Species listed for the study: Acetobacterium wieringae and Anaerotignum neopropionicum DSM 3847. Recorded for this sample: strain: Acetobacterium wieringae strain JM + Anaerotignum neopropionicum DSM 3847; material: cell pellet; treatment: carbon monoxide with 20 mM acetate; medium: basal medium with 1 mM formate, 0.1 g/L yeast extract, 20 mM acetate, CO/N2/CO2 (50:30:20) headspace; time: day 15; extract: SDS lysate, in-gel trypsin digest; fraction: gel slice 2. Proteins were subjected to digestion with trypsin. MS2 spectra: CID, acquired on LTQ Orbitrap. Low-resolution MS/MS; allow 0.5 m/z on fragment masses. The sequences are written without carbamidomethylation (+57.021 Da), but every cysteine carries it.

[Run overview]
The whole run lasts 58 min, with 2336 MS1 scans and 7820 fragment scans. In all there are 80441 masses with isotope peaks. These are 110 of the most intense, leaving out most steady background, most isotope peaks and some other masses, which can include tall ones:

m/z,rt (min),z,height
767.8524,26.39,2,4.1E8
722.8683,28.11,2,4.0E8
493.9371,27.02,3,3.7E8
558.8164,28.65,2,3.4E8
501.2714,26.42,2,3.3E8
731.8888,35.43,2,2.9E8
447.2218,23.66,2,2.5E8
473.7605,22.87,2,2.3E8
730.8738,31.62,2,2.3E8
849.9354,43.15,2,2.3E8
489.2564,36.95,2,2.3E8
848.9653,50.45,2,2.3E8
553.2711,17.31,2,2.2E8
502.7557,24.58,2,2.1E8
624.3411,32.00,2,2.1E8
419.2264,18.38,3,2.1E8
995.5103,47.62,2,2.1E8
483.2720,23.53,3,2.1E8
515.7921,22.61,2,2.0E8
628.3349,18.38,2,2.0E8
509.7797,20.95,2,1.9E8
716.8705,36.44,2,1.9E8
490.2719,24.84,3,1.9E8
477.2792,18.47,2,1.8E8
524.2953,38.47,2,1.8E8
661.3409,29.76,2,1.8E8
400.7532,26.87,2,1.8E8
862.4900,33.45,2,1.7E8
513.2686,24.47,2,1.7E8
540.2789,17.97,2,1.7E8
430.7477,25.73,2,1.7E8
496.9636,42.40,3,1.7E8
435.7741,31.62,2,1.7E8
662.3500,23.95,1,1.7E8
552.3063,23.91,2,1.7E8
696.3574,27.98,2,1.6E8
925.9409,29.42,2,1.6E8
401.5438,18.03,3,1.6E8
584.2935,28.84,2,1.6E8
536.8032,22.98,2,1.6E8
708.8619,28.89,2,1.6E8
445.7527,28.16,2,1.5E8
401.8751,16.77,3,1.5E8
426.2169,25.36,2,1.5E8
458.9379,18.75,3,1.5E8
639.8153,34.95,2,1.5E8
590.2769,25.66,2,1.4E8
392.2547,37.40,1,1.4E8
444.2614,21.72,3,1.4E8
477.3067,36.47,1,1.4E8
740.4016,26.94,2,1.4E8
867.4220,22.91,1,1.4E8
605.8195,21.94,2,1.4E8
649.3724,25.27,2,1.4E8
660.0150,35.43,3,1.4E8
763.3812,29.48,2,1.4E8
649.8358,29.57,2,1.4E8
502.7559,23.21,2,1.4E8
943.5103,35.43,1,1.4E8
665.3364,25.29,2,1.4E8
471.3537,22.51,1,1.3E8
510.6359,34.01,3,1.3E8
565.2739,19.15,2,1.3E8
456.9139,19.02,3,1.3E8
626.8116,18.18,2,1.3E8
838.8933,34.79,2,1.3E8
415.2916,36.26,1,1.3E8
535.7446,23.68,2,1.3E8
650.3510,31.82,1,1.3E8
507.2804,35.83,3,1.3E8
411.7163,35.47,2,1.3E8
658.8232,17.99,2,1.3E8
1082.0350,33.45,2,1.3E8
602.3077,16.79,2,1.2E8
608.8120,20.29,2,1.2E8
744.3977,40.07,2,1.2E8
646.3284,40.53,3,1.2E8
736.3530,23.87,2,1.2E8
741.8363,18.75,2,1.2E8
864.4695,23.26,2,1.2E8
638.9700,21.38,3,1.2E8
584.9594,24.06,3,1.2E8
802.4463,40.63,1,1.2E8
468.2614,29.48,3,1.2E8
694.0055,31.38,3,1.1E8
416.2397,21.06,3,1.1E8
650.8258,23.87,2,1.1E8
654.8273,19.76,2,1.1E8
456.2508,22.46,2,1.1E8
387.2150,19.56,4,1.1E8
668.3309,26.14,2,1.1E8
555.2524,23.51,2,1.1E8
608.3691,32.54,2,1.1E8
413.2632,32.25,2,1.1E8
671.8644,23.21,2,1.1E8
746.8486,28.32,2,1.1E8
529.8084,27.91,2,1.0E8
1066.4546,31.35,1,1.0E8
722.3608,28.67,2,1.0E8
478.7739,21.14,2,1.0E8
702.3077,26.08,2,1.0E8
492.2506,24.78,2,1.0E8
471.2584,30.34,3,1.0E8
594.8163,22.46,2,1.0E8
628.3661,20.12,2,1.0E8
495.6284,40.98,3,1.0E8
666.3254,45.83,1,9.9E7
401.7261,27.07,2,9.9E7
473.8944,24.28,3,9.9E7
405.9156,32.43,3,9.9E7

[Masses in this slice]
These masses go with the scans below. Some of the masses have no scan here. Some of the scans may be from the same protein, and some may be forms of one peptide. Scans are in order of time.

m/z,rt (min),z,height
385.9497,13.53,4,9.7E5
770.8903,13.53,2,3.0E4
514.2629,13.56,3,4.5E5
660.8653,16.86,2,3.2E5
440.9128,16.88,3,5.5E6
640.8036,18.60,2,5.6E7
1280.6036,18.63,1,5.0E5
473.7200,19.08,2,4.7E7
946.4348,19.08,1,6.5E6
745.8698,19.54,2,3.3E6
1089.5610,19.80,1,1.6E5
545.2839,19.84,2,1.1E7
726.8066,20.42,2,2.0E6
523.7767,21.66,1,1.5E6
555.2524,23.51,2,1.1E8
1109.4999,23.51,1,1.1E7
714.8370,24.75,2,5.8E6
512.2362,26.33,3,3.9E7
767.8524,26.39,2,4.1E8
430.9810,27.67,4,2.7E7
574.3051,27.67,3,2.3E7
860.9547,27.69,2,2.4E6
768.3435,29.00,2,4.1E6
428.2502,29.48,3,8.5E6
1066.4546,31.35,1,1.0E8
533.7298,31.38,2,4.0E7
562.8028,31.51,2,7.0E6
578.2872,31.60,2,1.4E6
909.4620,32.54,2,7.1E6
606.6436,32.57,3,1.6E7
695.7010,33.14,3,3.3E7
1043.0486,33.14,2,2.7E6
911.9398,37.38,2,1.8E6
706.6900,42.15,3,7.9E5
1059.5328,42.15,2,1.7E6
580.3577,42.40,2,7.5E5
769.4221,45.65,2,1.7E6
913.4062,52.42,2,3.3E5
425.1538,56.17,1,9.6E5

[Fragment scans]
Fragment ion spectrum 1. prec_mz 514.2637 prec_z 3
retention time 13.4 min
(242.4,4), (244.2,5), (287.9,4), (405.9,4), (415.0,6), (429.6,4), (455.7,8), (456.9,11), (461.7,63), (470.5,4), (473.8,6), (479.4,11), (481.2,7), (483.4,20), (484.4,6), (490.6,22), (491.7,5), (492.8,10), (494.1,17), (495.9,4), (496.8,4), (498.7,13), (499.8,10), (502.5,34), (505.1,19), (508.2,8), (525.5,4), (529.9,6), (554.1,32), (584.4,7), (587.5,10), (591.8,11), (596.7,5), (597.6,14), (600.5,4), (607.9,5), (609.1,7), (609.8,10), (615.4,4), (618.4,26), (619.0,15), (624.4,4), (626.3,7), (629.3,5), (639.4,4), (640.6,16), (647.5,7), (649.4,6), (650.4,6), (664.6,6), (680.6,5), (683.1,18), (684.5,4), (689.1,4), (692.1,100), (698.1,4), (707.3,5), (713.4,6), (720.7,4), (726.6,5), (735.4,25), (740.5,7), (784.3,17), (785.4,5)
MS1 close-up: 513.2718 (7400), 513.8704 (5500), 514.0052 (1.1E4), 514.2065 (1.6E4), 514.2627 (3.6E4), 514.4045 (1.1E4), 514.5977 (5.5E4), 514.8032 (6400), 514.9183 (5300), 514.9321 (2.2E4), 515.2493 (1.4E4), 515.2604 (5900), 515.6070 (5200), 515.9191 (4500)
Proposed peptide: ASFEGHKAETPAAPK (confident, 99%)
Protein: Single-stranded DNA-binding protein (ssbA_1, A0A136WI26, Anaerotignum neopropionicum)
Annotated peaks:
692.1 y13^2
461.7 y13^3
554.1 y11^2
618.4 y12^2
735.4 y14^2
483.4 y5
683.1 y13-18^2
784.3 y8
456.9 y9^2
479.4 b9^2
584.4 y6
713.4 y7
484.4 y5 isotope
629.3 b6
785.4 y8 isotope
244.2 y2

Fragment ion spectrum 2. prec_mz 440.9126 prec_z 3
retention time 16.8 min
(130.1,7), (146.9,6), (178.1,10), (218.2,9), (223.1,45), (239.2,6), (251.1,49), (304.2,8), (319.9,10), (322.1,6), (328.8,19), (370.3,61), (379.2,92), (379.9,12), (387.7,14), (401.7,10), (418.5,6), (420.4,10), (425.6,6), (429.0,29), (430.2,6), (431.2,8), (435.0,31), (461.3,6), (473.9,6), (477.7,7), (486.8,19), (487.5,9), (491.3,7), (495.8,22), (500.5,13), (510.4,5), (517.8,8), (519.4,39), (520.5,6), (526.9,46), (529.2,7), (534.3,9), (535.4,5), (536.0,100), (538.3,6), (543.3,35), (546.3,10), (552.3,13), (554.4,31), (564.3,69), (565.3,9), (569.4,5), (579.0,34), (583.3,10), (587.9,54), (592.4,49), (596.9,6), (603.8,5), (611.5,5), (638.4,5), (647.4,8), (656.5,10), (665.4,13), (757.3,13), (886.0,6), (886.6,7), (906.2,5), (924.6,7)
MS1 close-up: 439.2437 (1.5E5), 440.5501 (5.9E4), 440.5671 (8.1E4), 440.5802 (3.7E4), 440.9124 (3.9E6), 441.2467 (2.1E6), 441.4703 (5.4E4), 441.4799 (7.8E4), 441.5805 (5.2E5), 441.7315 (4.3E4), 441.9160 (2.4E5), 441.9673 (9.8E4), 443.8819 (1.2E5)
Proposed peptide: HIALETHTSIAK (confident, 99%)
Protein: NADH-quinone oxidoreductase subunit NuoE (nuoE, A0A5D0WW59, Acetobacterium wieringae)
Annotated peaks:
536.0 y10^2
379.2 y7^2
564.3 b5
587.9 b11^2
251.1 b2
592.4 y11^2
223.1 a2
519.4 y5
543.3 b10-18^2
579.0 b11-18^2
495.8 b9^2
328.8 y6^2
486.8 b9-18^2
552.3 b10^2
757.3 y7
665.4 b6
500.5 y9^2
546.3 b5-18
319.9 y6-18^2
401.7 b7^2
583.3 y11-18^2
656.5 y6
565.3 b5 isotope
218.2 y2
304.2 b3-18
886.6 y8
130.1 y1-17
520.5 y5 isotope
322.1 b3
638.4 y6-18

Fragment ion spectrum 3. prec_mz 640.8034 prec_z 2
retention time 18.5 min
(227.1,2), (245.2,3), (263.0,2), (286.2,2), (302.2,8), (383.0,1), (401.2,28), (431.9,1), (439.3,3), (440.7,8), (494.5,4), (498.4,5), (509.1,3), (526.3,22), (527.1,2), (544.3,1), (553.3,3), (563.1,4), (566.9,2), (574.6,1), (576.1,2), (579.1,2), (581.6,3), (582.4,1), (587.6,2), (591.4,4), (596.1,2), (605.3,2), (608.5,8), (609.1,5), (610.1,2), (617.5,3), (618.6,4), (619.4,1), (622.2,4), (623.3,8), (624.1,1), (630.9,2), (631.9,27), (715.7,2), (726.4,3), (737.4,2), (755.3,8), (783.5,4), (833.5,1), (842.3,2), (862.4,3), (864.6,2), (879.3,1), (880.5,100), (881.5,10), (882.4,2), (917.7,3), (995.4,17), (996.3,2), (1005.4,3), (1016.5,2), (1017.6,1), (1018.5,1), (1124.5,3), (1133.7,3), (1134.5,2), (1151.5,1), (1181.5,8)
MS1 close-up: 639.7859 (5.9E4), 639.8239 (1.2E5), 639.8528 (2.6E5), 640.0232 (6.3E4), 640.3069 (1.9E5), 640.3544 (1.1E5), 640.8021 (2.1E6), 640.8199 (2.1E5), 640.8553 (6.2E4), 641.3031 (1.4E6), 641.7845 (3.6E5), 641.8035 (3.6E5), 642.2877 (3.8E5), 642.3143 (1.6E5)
Proposed peptide: VGEDPGSISYEK (confident, 99%)
Protein: Bifunctional protein FolD (folD, A0A1F2PEK7, Acetobacterium wieringae)
Annotated peaks:
880.5 y8
401.2 b4
631.9 p-18^2
526.3 y4
995.4 y9
881.5 y8 isotope
1181.5 y11
755.3 b8
440.7 y8^2
591.4 y11^2
783.5 y7
862.4 y8-18
1124.5 y10
726.4 y6
439.3 y3
1005.4 b10
527.1 y4 isotope
842.3 b9
737.4 b8-18
996.3 y9 isotope

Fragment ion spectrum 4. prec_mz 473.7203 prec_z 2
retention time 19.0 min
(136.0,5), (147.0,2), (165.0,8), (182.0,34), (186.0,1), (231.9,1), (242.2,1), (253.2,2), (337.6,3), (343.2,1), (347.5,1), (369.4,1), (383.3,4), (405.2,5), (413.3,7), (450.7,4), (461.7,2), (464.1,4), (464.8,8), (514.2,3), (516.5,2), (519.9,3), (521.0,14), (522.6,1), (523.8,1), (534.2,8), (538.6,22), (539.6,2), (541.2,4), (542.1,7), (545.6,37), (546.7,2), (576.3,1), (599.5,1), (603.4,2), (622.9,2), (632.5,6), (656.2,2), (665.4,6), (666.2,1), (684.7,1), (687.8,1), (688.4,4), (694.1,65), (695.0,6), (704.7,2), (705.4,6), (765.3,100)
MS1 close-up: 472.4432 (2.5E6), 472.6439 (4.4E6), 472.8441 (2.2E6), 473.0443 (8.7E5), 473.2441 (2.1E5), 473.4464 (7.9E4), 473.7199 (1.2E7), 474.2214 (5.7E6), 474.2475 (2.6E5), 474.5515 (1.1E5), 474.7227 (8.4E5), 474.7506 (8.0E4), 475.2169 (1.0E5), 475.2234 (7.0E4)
Proposed peptide: KIYECAY (confident, 99%)
Protein: Iron-containing alcohol dehydrogenase (FXB42_01820, A0A5D0WWM4, Acetobacterium wieringae)
Annotated peaks:
765.3 b6
694.1 b5
182.0 y1
534.2 b4
165.0 y1-17
464.8 p-18^2
542.1 y4
413.3 y3
695.0 b5 isotope
705.4 y5
136.0 imm Y
405.2 b3
253.2 y2

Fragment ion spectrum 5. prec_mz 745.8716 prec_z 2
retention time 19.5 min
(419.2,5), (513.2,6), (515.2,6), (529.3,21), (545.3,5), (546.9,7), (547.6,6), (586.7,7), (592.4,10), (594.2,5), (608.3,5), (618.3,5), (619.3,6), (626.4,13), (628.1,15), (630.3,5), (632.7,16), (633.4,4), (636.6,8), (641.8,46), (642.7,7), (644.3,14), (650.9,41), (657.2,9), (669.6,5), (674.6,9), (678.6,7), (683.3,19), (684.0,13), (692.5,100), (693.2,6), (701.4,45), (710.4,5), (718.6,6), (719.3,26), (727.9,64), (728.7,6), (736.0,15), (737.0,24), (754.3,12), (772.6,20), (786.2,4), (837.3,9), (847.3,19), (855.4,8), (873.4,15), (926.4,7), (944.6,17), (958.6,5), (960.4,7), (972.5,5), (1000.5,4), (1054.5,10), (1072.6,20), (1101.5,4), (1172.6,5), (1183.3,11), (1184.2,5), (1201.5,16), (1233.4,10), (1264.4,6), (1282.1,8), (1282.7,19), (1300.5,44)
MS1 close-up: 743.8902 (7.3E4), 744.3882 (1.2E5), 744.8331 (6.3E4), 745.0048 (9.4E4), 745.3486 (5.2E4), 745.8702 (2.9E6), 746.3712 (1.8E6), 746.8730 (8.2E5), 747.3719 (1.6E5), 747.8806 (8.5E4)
Proposed peptide: EKADSLQTAQEVTA (confident, 99%)
Protein: NADH-quinone oxidoreductase subunit NuoE (nuoE, A0A5D0WW59, Acetobacterium wieringae)
Annotated peaks:
701.4 b13^2
1300.5 b12
650.9 b12^2
719.3 y7
737.0 p-18^2
529.3 y5-18
772.6 b7
1072.6 b10
1282.7 b12-18
847.3 y8
944.6 b9
1201.5 b11
873.4 b8
644.3 b6
626.4 b6-18
754.3 b7-18
1233.4 y12
1054.5 b10-18
855.4 b8-18
960.4 y9
926.4 b9-18
513.2 b5-18
618.3 y6
419.2 y4

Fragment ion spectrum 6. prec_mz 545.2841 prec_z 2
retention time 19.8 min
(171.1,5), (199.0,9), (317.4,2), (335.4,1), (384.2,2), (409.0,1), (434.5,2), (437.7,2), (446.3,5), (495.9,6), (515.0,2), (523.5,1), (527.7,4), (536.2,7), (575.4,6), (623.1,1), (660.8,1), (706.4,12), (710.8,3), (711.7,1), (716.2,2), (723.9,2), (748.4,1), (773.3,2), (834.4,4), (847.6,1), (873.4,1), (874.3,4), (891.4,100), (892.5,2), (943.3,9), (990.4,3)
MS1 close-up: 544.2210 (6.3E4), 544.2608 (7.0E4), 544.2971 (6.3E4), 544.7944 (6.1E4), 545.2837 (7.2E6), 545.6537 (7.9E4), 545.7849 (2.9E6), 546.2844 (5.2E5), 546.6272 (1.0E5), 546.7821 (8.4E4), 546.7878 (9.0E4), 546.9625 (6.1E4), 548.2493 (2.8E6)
Proposed peptide: VVGQMEEGLK (confident, 99%)
Protein: Triosephosphate isomerase (tpiA, A0ABY6HKB3, Acetobacterium wieringae)
Annotated peaks:
891.4 y8
706.4 y6
199.0 b2
943.3 b9
536.2 p-18^2
495.9 y9^2
575.4 y5
171.1 a2
874.3 y8-17
834.4 y7
990.4 y9
892.5 y8 isotope

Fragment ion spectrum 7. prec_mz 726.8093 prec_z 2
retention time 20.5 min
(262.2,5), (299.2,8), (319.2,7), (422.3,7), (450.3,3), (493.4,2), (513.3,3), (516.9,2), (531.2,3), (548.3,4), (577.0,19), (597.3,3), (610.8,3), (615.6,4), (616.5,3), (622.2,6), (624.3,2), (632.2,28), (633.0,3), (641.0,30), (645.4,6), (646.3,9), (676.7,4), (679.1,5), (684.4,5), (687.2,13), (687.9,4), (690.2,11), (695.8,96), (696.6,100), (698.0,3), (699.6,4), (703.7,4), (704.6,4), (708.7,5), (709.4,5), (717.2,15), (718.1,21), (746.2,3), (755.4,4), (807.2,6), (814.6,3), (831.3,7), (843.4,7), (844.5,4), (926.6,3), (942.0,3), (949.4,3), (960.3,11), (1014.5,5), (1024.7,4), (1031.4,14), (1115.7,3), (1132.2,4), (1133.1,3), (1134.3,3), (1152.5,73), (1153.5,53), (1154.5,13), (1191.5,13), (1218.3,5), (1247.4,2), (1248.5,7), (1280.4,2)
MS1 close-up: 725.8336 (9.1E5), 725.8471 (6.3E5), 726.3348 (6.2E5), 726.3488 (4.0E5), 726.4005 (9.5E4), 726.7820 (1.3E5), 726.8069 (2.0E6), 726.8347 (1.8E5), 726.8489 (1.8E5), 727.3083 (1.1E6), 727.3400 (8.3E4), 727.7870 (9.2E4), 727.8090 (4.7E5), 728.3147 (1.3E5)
Proposed peptide: TASKEEANEACGW (confident, 99%)
Protein: Triosephosphate isomerase (tpiA, A0ABY6HKB3, Acetobacterium wieringae)
Annotated peaks:
641.0 y11^2
632.2 y11-18^2 or y11-17^2
717.2 b7
1031.4 b10
1191.5 b11
960.3 b9
646.3 b6
831.3 b8
1248.5 b12
622.2 y5
807.2 y7
262.2 y2
1014.5 b10-17
597.3 y10^2
1280.4 y11

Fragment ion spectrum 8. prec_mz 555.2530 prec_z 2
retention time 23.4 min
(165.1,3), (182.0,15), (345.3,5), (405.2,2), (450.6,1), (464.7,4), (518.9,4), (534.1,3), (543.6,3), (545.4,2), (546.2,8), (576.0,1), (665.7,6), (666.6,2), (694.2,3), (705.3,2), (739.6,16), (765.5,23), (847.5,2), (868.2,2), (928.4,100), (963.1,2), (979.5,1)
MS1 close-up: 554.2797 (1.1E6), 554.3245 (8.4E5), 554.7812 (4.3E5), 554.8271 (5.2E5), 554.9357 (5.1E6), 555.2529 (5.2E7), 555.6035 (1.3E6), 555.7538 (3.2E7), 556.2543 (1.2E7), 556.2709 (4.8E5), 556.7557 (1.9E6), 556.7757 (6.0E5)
Against scan 4, this peptide measures about 163.07 Da heavier. Shared peaks include that scan's b3, b4, b5, b6 and y1. Moved by the same mass: scan 4's y4 to 705.3 (y5 here), y5 to 868.2 (y6 here).
Proposed peptide: KIYECAYY (confident, 99%)
Protein: Iron-containing alcohol dehydrogenase (FXB42_01820, A0A5D0WWM4, Acetobacterium wieringae)
Annotated peaks:
928.4 b7
765.5 b6
182.0 y1
546.2 p-18^2
345.3 y2
464.7 b7^2
534.1 b4
694.2 b5
165.1 y1-17
705.3 y5
868.2 y6
405.2 b3

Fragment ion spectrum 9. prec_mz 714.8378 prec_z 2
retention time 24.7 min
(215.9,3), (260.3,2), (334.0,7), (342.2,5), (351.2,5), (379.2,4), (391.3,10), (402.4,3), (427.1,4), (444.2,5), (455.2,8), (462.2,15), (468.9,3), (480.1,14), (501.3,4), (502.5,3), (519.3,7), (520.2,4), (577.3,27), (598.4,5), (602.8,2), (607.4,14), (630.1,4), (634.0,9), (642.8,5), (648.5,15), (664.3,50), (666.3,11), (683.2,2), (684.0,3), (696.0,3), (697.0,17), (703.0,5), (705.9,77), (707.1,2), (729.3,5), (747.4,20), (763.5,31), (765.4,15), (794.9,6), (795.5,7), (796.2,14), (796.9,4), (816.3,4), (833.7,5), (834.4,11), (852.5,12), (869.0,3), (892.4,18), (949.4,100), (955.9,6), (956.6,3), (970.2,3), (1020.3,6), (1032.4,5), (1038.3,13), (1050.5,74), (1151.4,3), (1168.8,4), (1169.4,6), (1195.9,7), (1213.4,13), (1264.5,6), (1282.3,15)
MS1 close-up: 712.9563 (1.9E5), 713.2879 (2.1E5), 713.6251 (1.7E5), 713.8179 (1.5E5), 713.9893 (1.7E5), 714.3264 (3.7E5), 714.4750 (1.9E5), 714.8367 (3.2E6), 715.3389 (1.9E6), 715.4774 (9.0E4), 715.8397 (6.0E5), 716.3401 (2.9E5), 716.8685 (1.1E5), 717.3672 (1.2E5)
Proposed peptide: SGAYTGEVSGEMLK (confident, 99%)
Protein: Triosephosphate isomerase (tpiA, A0ABY6HKB3, Acetobacterium wieringae)
Annotated peaks:
949.4 y9
705.9 p-18^2
1050.5 y10
664.3 y6
763.5 y7
577.3 y5
747.4 b8-18
892.4 y8
462.2 b5-18
765.4 b8
480.1 b5
607.4 y11^2
1038.3 b11
1213.4 y11
852.5 b9
834.4 b9-18
666.3 b7
391.3 y3
634.0 y12-18^2
519.3 b6-18
1169.4 b12
1264.5 b13-18
1020.3 b11-18
642.8 y12^2
351.2 a4
1032.4 y10-18
379.2 b4
1151.4 b12-18
260.3 y2

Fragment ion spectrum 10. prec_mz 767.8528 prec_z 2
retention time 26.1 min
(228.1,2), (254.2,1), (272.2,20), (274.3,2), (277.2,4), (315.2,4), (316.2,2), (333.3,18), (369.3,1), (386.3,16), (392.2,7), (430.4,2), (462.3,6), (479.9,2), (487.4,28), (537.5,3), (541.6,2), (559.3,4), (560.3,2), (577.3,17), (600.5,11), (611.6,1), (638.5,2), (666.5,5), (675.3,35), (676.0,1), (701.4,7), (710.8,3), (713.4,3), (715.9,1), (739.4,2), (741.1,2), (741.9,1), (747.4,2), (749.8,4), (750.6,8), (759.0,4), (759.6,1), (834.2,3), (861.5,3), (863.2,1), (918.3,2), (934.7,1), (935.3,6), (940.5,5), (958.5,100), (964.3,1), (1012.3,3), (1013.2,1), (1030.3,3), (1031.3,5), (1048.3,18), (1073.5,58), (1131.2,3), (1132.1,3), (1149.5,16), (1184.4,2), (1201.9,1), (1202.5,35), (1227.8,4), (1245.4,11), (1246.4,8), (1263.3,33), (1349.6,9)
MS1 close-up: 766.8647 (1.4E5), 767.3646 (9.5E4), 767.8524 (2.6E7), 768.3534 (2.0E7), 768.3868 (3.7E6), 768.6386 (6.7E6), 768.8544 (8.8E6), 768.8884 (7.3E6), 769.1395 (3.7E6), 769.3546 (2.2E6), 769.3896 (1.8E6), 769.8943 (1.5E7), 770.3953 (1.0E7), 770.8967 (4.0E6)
Proposed peptide: NAFEDPCTLTNPR (confident, 99%)
Protein: Iron-containing alcohol dehydrogenase (FXB42_01820, A0A5D0WWM4, Acetobacterium wieringae)
Annotated peaks:
958.5 y8
1073.5 y9
1202.5 y10
675.3 y11^2
1263.3 b11
487.4 y4
272.2 y2
1048.3 b9
333.3 b3
577.3 b5
1149.5 b10
386.3 y3
600.5 y5
1349.6 y11
701.4 y6
462.3 b4
935.3 b8
940.5 y8-18
759.0 p-18^2
559.3 b5-18
315.2 b3-18
861.5 y7
710.8 y12^2
834.2 b7
537.5 y9^2
1030.3 b9-18
918.3 b8-17
254.2 y2-18

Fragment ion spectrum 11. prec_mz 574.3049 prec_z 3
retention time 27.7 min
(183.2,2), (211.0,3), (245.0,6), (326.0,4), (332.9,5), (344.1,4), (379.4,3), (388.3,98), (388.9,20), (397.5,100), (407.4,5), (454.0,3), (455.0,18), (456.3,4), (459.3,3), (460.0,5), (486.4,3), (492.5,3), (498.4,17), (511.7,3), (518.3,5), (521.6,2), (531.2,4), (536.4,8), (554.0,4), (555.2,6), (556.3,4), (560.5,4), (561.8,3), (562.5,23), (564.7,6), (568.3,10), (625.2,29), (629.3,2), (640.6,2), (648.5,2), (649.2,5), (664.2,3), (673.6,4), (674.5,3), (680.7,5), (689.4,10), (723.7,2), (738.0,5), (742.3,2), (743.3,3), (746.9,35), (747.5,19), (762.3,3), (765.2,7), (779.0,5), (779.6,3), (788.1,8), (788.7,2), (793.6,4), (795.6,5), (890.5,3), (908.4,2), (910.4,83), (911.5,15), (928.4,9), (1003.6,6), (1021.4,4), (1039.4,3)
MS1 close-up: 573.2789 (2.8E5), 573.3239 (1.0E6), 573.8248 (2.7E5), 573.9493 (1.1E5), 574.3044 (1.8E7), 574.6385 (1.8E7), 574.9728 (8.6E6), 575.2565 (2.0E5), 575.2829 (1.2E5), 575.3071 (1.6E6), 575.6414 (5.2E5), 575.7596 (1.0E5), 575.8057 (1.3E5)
Proposed peptide: EVDEVKIDEKEFIK (confident, 99%)
Protein: Iron-containing alcohol dehydrogenase (FXB42_01820, A0A5D0WWM4, Acetobacterium wieringae)
Annotated peaks:
397.5 y6^2
910.4 b8-18
746.9 y12^2
625.2 y10^2
455.0 y7^2 or b4-18
498.4 y12^3
911.5 b8-18 isotope
568.3 p-18^3
689.4 y11^2
928.4 b8
536.4 y4
518.3 y4-18
344.1 b3
793.6 y6
908.4 y7

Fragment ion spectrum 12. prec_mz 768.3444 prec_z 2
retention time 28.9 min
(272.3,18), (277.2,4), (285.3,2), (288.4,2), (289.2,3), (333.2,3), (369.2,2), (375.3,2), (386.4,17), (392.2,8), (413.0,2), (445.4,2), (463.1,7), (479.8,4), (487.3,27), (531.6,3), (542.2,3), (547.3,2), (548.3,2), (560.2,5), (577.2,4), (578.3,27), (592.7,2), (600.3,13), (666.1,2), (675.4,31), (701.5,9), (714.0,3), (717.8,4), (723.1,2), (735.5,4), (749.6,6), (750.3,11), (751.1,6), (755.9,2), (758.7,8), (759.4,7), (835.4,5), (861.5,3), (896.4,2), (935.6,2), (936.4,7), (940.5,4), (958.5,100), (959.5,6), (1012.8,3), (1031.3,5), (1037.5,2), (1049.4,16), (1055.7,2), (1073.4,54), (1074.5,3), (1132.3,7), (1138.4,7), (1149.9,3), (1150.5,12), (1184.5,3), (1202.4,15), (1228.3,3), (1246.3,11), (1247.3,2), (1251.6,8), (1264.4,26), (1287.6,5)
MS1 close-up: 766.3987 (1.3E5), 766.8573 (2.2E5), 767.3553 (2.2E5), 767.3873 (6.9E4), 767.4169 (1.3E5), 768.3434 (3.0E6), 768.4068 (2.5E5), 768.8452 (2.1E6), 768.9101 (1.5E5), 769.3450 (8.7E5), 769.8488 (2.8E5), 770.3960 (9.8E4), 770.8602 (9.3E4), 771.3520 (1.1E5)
Relative to scan 10, the neutral mass is about 0.98 Da heavier. Shared peaks include that scan's y3, y4, y5, y6, y7, y8, y9 and y10.
Proposed peptide: N(+0.98)AFEDPCTLTNPR (confident, 98%)
Protein: Iron-containing alcohol dehydrogenase (FXB42_01820, A0A5D0WWM4, Acetobacterium wieringae)
Annotated peaks:
958.5 y8
1073.4 y9
675.4 b6 or y11^2
487.3 y4
578.3 b5
1264.4 b11
272.3 y2
386.4 y3
1049.4 b9
1202.4 y10
600.3 y5
1150.5 b10
701.5 y6
463.1 b4
936.4 b8
759.4 p-18^2
959.5 y8 isotope
835.4 b7
1031.3 b9-18
560.2 b5-18
479.8 y8^2
940.5 y8-18
1074.5 y9 isotope
861.5 y7
1184.5 y10-18
1055.7 y9-18
369.2 y3-17

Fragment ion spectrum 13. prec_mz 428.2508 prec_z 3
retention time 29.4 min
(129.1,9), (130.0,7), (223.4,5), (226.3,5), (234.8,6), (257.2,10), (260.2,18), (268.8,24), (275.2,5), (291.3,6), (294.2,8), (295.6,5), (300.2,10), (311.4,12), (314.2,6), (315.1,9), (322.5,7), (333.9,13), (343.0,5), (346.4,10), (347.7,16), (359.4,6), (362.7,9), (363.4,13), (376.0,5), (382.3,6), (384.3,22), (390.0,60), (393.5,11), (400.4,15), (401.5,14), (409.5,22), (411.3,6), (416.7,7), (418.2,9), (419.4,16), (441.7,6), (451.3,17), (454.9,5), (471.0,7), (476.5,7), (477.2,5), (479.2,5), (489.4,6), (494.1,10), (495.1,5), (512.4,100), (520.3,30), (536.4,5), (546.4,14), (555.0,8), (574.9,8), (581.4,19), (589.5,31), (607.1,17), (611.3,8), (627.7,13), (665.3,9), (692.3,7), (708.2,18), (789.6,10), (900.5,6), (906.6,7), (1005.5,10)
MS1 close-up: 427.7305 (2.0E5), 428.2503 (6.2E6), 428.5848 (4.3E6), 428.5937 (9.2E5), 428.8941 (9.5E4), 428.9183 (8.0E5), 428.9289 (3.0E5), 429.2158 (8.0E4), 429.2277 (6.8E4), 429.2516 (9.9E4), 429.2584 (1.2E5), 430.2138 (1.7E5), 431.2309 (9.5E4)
Proposed peptide: DKVTHILSELK (confident, 99%)
Protein: NADH-quinone oxidoreductase subunit NuoE (nuoE, A0A5D0WW59, Acetobacterium wieringae)
Annotated peaks:
512.4 b9^2
390.0 y10^3
589.5 y5
520.3 y9^2
581.4 b5
260.2 y2
347.7 b6^2 or y9^3
789.6 b7-18
1005.5 b9-18
129.1 y1-18
315.1 a3
471.0 y8^2
291.3 b5^2

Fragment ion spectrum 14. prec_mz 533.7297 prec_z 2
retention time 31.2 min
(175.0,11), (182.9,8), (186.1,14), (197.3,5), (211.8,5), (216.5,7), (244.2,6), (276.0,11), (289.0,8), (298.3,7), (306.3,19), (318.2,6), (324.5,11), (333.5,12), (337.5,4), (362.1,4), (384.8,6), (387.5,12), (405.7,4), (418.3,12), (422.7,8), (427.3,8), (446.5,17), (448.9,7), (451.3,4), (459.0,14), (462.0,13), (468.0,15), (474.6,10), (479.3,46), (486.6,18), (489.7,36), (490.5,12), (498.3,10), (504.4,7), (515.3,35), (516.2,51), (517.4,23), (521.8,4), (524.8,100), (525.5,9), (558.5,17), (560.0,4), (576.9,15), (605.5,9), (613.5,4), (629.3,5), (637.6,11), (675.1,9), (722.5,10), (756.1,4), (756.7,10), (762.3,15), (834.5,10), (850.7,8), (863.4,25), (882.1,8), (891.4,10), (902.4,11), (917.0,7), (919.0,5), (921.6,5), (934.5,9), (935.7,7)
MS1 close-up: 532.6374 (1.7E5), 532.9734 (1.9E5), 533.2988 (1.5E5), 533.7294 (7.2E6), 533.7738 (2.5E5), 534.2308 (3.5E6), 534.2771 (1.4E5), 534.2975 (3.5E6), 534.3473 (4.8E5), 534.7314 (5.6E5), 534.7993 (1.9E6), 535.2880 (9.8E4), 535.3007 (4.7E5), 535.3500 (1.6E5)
Proposed peptide: NAFEDPCTL (confident, 98%)
Protein: Iron-containing alcohol dehydrogenase (FXB42_01820, A0A5D0WWM4, Acetobacterium wieringae)
Annotated peaks:
524.8 p-18^2
863.4 y7-18
186.1 b2
934.5 y8-18
605.5 y5

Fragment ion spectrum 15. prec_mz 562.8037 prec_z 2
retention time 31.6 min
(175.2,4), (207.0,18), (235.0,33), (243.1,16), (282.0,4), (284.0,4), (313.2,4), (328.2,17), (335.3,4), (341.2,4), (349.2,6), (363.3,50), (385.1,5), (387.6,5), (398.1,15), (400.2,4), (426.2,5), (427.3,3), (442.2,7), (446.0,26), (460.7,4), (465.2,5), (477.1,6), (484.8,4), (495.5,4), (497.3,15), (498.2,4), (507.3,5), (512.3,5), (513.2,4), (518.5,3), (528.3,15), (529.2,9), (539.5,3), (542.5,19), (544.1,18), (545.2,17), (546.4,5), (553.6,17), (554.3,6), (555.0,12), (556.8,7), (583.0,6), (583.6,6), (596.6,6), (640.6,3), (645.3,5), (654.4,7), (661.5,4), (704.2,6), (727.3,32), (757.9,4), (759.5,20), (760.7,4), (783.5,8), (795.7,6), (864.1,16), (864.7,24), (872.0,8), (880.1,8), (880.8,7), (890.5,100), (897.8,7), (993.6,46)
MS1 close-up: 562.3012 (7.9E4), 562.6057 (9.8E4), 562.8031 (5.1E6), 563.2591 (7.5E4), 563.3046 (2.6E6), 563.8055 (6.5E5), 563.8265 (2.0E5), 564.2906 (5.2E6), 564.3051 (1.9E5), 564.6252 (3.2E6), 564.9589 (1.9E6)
Proposed peptide: AYYGKPALEI (confident, 99%)
Protein: Iron-containing alcohol dehydrogenase (FXB42_01820, A0A5D0WWM4, Acetobacterium wieringae)
Annotated peaks:
890.5 y8
993.6 b9
235.0 b2
727.3 y7
446.0 y8^2
542.5 y5
207.0 a2
553.6 p-18^2
243.1 y2-18
497.3 b9^2
398.1 b3

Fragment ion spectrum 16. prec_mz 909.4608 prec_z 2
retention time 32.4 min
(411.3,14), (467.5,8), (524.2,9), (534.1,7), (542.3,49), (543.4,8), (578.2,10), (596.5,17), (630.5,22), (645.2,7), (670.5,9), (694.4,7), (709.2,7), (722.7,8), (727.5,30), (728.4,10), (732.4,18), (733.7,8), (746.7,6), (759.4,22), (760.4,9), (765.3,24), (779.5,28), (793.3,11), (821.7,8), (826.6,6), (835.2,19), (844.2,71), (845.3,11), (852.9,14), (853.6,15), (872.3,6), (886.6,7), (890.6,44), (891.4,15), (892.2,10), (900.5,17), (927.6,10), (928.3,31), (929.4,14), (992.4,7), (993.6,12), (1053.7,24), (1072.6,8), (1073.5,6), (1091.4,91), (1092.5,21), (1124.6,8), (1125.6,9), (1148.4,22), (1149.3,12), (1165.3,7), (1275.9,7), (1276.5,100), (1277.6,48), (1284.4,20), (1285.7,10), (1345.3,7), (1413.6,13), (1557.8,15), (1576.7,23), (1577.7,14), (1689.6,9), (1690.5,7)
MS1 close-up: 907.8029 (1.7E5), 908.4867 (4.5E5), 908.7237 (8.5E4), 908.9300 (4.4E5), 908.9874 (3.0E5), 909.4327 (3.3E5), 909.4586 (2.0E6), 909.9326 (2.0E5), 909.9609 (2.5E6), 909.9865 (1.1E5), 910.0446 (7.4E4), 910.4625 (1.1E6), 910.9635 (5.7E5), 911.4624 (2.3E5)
Compared with scan 15, the neutral mass is about 693.31 Da heavier. Recurring here: that scan's y5, y7 and y8. Shifted by that mass, divided by the ion's charge: that scan's b2 to 928.3 (b7 here), b3 to 1091.4 (b8 here), b9^2 to 844.2 (b14^2 here).
Proposed peptide: KIYECAYYGKPALEI (confident, 99%)
Protein: Iron-containing alcohol dehydrogenase (FXB42_01820, A0A5D0WWM4, Acetobacterium wieringae)
Annotated peaks:
1276.5 b10
1091.4 b8
844.2 b14^2
542.3 y5
1277.6 b10 isotope
890.6 y8
928.3 b7
727.5 y7
779.5 b13^2
765.3 b6
1053.7 y9
1576.7 y13
1148.4 b9
1092.5 b8 isotope
1284.4 y11
900.5 p-18^2
891.4 y8 isotope
1557.8 b13
1577.7 y13 isotope
929.4 b7 isotope
1413.6 y12
1149.3 b9 isotope
728.4 y7 isotope
670.5 y6
524.2 y5-18
1689.6 y14
1124.6 y10
543.4 y5 isotope
722.7 b12^2
1690.5 y14 isotope
694.4 b5
534.1 b4
709.2 y7-18
872.3 y8-18

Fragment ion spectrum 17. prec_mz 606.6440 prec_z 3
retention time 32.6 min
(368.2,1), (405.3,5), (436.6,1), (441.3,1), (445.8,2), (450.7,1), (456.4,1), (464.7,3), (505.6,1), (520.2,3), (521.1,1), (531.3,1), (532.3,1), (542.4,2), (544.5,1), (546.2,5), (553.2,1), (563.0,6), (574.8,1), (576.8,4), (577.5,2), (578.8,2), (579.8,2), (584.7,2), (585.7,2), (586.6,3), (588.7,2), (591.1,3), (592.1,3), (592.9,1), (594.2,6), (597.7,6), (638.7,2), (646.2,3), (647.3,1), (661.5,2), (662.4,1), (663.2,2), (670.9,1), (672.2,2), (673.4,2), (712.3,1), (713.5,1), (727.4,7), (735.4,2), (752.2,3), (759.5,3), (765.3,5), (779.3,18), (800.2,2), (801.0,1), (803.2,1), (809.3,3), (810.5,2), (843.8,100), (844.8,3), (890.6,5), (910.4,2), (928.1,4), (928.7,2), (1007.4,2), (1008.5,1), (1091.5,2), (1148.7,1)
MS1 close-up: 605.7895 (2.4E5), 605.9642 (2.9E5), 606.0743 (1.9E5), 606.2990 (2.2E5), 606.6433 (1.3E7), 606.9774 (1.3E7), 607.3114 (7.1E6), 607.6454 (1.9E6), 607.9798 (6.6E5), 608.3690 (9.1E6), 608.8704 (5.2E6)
Same neutral mass as scan 16, at another charge and at about the same time. Recurring here: scan 16's b6, b13^2, b14^2, y7 and y8.
Proposed peptide: KIYECAYYGKPALEI (confident, 99%)
Protein: Iron-containing alcohol dehydrogenase (FXB42_01820, A0A5D0WWM4, Acetobacterium wieringae)
Annotated peaks:
843.8 b14^2
779.3 b13^2
727.4 y7
405.3 b3
890.6 y8
546.2 b8^2
765.3 b6
464.7 b7^2
638.7 b10^2

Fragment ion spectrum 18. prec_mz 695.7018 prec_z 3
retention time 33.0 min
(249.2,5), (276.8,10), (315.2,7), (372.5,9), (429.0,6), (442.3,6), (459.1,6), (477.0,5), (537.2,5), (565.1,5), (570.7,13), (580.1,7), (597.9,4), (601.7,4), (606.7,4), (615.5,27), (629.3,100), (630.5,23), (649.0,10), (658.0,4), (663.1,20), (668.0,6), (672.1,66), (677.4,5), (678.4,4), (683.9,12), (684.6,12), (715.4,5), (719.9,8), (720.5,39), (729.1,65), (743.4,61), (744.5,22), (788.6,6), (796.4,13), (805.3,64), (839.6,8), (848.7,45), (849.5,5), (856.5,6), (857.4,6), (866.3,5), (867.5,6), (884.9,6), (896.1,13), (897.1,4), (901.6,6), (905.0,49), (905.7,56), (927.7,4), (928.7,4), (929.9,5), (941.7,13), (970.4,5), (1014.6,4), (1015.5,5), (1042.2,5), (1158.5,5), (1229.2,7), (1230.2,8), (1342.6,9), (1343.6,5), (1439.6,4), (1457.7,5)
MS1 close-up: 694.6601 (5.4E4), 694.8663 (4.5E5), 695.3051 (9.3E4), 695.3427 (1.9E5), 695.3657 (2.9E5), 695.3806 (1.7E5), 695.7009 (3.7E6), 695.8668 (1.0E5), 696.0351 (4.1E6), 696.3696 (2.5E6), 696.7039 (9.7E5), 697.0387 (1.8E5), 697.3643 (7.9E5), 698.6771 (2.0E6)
Proposed peptide: YLLSPEKDPDALNPTNLGK (confident, 99%)
Protein: Bifunctional protein FolD (folD, A0A1F2PEK7, Acetobacterium wieringae)
Annotated peaks:
629.3 y6
672.1 b12^2
729.1 b13^2
805.3 y15^2
743.4 y7
905.0 y17^2
848.7 y16^2
615.5 b11^2
744.5 y7 isotope
663.1 b12-18^2 or b12-17^2
796.4 y15-17^2 or y15-18^2
941.7 b17^2
570.7 y11^2 or b10-18^2
896.1 y17-18^2
276.8 b2
372.5 y7^2
1342.6 b12
719.9 b13-18^2
580.1 b10^2
315.2 y6^2
856.5 y8
459.1 b4-18
884.9 b16^2
249.2 a2
1158.5 b10
1343.6 b12 isotope
1439.6 b13-17

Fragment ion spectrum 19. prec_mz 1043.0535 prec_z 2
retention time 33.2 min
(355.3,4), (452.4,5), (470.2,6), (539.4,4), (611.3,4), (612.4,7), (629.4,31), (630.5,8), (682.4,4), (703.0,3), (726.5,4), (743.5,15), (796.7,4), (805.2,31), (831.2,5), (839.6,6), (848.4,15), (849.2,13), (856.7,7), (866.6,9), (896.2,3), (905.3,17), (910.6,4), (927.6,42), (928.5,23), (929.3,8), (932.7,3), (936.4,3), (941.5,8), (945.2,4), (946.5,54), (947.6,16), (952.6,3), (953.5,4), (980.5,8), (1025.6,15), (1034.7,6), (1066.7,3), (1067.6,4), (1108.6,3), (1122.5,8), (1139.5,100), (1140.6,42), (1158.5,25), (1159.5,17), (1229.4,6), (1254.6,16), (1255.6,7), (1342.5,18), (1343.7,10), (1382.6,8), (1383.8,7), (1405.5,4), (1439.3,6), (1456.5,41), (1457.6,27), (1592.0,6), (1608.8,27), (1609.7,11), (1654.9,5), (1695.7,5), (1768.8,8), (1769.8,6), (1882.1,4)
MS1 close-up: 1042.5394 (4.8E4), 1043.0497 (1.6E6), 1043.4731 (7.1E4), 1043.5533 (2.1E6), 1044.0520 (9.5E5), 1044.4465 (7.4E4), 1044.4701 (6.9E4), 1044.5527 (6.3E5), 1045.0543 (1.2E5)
Same neutral mass as scan 18, at another charge and at about the same time. Recurring here: scan 18's b12, b17^2, y6, y7, y8, y15^2, y16^2 and y17^2.
Proposed peptide: YLLSPEKDPDALNPTNLGK (confident, 99%)
Protein: Bifunctional protein FolD (folD, A0A1F2PEK7, Acetobacterium wieringae)
Annotated peaks:
1139.5 y11
946.5 b8
1140.6 y11 isotope
927.6 y9
1456.5 b13
629.4 y6
805.2 y15^2
1457.6 b13 isotope
1608.8 y15
1158.5 b10
1342.5 b12
905.3 y17^2
1159.5 b10 isotope
947.6 b8 isotope
1254.6 y12
743.5 y7
848.4 y16^2
1025.6 b9-18 or y10-17
1609.7 y15 isotope
1343.7 b12 isotope
941.5 b17^2
630.5 y6 isotope
1122.5 y11-17
1768.8 b16
1382.6 y13
612.4 y6-17
1255.6 y12 isotope
856.7 y8
1383.8 y13 isotope
1769.8 b16 isotope
1229.4 b11
1654.9 b15
1695.7 y16
1882.1 b17
611.3 y6-18
910.6 y9-17
726.5 y7-17
952.6 y18-18^2

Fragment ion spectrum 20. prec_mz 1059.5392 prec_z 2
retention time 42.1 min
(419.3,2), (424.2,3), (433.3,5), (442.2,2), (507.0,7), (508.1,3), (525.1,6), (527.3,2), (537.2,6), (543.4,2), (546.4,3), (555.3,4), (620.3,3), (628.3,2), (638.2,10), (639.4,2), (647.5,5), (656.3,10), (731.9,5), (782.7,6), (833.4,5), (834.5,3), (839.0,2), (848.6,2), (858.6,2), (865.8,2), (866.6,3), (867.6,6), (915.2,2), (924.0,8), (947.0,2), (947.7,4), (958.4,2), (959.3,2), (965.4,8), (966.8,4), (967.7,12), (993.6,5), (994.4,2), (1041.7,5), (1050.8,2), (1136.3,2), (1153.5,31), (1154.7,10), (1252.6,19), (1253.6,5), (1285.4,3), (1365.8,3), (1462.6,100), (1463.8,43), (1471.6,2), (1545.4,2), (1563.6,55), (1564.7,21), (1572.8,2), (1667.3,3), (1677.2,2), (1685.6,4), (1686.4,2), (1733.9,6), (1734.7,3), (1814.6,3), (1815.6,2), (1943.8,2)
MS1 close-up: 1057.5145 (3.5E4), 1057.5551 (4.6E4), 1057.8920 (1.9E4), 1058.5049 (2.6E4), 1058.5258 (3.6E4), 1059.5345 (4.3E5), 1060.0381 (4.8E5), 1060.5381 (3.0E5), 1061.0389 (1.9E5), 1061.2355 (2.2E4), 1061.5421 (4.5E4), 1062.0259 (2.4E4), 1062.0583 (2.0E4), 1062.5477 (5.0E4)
Proposed peptide: ALSLGITPIVCCGETLEER (confident, 99%)
Protein: Triosephosphate isomerase (tpiA, A0ABY6HKB3, Acetobacterium wieringae)
Annotated peaks:
1462.6 y12
1563.6 y13
1153.5 y9
1564.7 y13 isotope
1252.6 y10
967.7 y17^2
638.2 b7-18
656.3 b7
1154.7 y9 isotope
924.0 y16^2
1733.9 y15
537.2 b6-18
867.6 y15^2
782.7 y13^2
731.9 y12^2
993.6 y8
1253.6 y10 isotope
647.5 y5
833.4 y7
433.3 y3
947.7 b10-18
555.3 b6
866.6 b9
424.2 b5-18
546.4 y4
834.5 y7 isotope
1734.7 y15 isotope
1365.8 y11
1471.6 b14
639.4 b7-18 isotope
839.0 y14^2
994.4 y8 isotope
848.6 b9-18
1572.8 b15

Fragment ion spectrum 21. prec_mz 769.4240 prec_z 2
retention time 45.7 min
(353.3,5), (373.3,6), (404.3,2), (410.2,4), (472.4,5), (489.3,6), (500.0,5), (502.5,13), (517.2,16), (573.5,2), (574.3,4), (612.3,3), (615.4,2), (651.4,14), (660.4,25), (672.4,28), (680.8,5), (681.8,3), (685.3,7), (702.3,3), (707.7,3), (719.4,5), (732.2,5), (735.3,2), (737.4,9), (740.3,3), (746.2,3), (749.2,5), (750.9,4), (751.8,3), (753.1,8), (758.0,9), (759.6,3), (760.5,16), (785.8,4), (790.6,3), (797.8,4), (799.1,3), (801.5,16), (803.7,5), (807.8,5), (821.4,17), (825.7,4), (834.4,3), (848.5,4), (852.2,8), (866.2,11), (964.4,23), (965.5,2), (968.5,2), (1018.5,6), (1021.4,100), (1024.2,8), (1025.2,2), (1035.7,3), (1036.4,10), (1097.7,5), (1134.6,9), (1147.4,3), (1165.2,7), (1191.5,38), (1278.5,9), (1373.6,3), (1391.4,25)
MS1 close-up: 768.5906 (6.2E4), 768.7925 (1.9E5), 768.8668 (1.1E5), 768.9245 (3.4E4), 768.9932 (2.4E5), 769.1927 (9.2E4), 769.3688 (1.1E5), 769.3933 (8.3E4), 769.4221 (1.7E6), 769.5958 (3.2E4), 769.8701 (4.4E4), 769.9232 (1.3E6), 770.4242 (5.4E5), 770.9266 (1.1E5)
Proposed peptide: unidentified

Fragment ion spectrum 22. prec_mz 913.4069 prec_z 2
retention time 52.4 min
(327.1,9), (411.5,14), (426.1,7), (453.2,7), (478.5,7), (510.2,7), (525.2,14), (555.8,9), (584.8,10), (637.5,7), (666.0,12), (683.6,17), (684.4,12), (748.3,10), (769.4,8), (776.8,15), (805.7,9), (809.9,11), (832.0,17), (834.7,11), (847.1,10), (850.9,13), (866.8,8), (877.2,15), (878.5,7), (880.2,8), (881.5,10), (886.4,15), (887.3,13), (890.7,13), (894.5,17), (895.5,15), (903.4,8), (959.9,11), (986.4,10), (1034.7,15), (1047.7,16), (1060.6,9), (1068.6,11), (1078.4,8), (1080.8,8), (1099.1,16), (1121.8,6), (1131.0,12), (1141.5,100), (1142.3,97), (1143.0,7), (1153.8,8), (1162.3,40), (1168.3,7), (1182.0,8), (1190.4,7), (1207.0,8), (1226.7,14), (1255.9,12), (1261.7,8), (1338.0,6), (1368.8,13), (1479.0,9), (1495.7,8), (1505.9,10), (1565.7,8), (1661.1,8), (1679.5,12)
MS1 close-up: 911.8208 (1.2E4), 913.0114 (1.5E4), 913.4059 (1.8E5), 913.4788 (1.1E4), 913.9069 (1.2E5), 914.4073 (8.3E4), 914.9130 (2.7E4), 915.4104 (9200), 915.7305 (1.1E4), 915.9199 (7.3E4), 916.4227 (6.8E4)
Proposed peptide: no peptide assigned

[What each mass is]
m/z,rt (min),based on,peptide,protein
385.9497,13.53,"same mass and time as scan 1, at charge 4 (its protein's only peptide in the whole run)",ASFEGHKAETPAAPK,Single-stranded DNA-binding protein (A0A136WI26) (rests on one peptide)
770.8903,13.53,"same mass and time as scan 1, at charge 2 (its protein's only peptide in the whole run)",ASFEGHKAETPAAPK,Single-stranded DNA-binding protein (A0A136WI26) (rests on one peptide)
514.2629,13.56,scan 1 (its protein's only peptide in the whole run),ASFEGHKAETPAAPK,Single-stranded DNA-binding protein (A0A136WI26) (rests on one peptide)
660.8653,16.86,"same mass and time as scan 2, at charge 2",HIALETHTSIAK,nuoE
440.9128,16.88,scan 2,HIALETHTSIAK,nuoE
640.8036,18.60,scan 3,VGEDPGSISYEK,folD
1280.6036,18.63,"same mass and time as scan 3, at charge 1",VGEDPGSISYEK,folD
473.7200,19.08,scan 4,KIYECAY,Iron-containing alcohol dehydrogenase (A0A5D0WWM4)
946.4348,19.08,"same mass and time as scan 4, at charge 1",KIYECAY,Iron-containing alcohol dehydrogenase (A0A5D0WWM4)
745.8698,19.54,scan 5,EKADSLQTAQEVTA,nuoE
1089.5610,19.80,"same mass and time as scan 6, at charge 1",VVGQMEEGLK,tpiA
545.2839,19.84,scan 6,VVGQMEEGLK,tpiA
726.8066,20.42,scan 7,TASKEEANEACGW,tpiA
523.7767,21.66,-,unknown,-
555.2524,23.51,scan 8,KIYECAYY,Iron-containing alcohol dehydrogenase (A0A5D0WWM4)
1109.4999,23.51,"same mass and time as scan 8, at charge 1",KIYECAYY,Iron-containing alcohol dehydrogenase (A0A5D0WWM4)
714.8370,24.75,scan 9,SGAYTGEVSGEMLK,tpiA
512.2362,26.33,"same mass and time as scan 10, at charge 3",NAFEDPCTLTNPR,Iron-containing alcohol dehydrogenase (A0A5D0WWM4)
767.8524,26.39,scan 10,NAFEDPCTLTNPR,Iron-containing alcohol dehydrogenase (A0A5D0WWM4)
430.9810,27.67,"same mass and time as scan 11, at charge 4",EVDEVKIDEKEFIK,Iron-containing alcohol dehydrogenase (A0A5D0WWM4)
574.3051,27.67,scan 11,EVDEVKIDEKEFIK,Iron-containing alcohol dehydrogenase (A0A5D0WWM4)
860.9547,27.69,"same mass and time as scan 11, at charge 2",EVDEVKIDEKEFIK,Iron-containing alcohol dehydrogenase (A0A5D0WWM4)
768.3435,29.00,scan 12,N(+0.98)AFEDPCTLTNPR,Iron-containing alcohol dehydrogenase (A0A5D0WWM4)
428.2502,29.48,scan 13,DKVTHILSELK,nuoE
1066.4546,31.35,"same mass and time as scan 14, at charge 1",NAFEDPCTL,Iron-containing alcohol dehydrogenase (A0A5D0WWM4)
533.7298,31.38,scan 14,NAFEDPCTL,Iron-containing alcohol dehydrogenase (A0A5D0WWM4)
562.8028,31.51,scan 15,AYYGKPALEI,Iron-containing alcohol dehydrogenase (A0A5D0WWM4)
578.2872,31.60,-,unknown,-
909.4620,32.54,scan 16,KIYECAYYGKPALEI,Iron-containing alcohol dehydrogenase (A0A5D0WWM4)
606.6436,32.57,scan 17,KIYECAYYGKPALEI,Iron-containing alcohol dehydrogenase (A0A5D0WWM4)
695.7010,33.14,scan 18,YLLSPEKDPDALNPTNLGK,folD
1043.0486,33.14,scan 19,YLLSPEKDPDALNPTNLGK,folD
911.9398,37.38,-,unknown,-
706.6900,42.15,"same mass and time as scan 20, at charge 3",ALSLGITPIVCCGETLEER,tpiA
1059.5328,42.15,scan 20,ALSLGITPIVCCGETLEER,tpiA
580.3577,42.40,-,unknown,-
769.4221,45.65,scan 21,unknown,-
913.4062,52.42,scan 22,unknown,-
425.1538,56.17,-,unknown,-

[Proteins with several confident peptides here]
- Scans 2, 5 and 13: 3 peptides of NADH-quinone oxidoreductase subunit NuoE (nuoE, A0A5D0WW59, Acetobacterium wieringae). These scans cover residues 62-73 and 161-185 of its 185 residues.
- Scans 3, 18 and 19: 2 peptides of Bifunctional protein FolD (folD, A0A1F2PEK7, Acetobacterium wieringae). These scans cover residues 40-51 and 111-129 of its 301 residues.
- Scans 4, 8, 10, 11, 12, 14, 15, 16 and 17: 7 peptides of Iron-containing alcohol dehydrogenase (FXB42_01820, A0A5D0WWM4, Acetobacterium wieringae). These scans cover residues 329-342, 350-362 and 371-385 of its 385 residues.
- Scans 6, 7, 9 and 20: 4 peptides of Triosephosphate isomerase (tpiA, A0ABY6HKB3, Acetobacterium wieringae). These scans cover residues 70-83, 115-133, 142-151 and 174-186 of its 245 residues.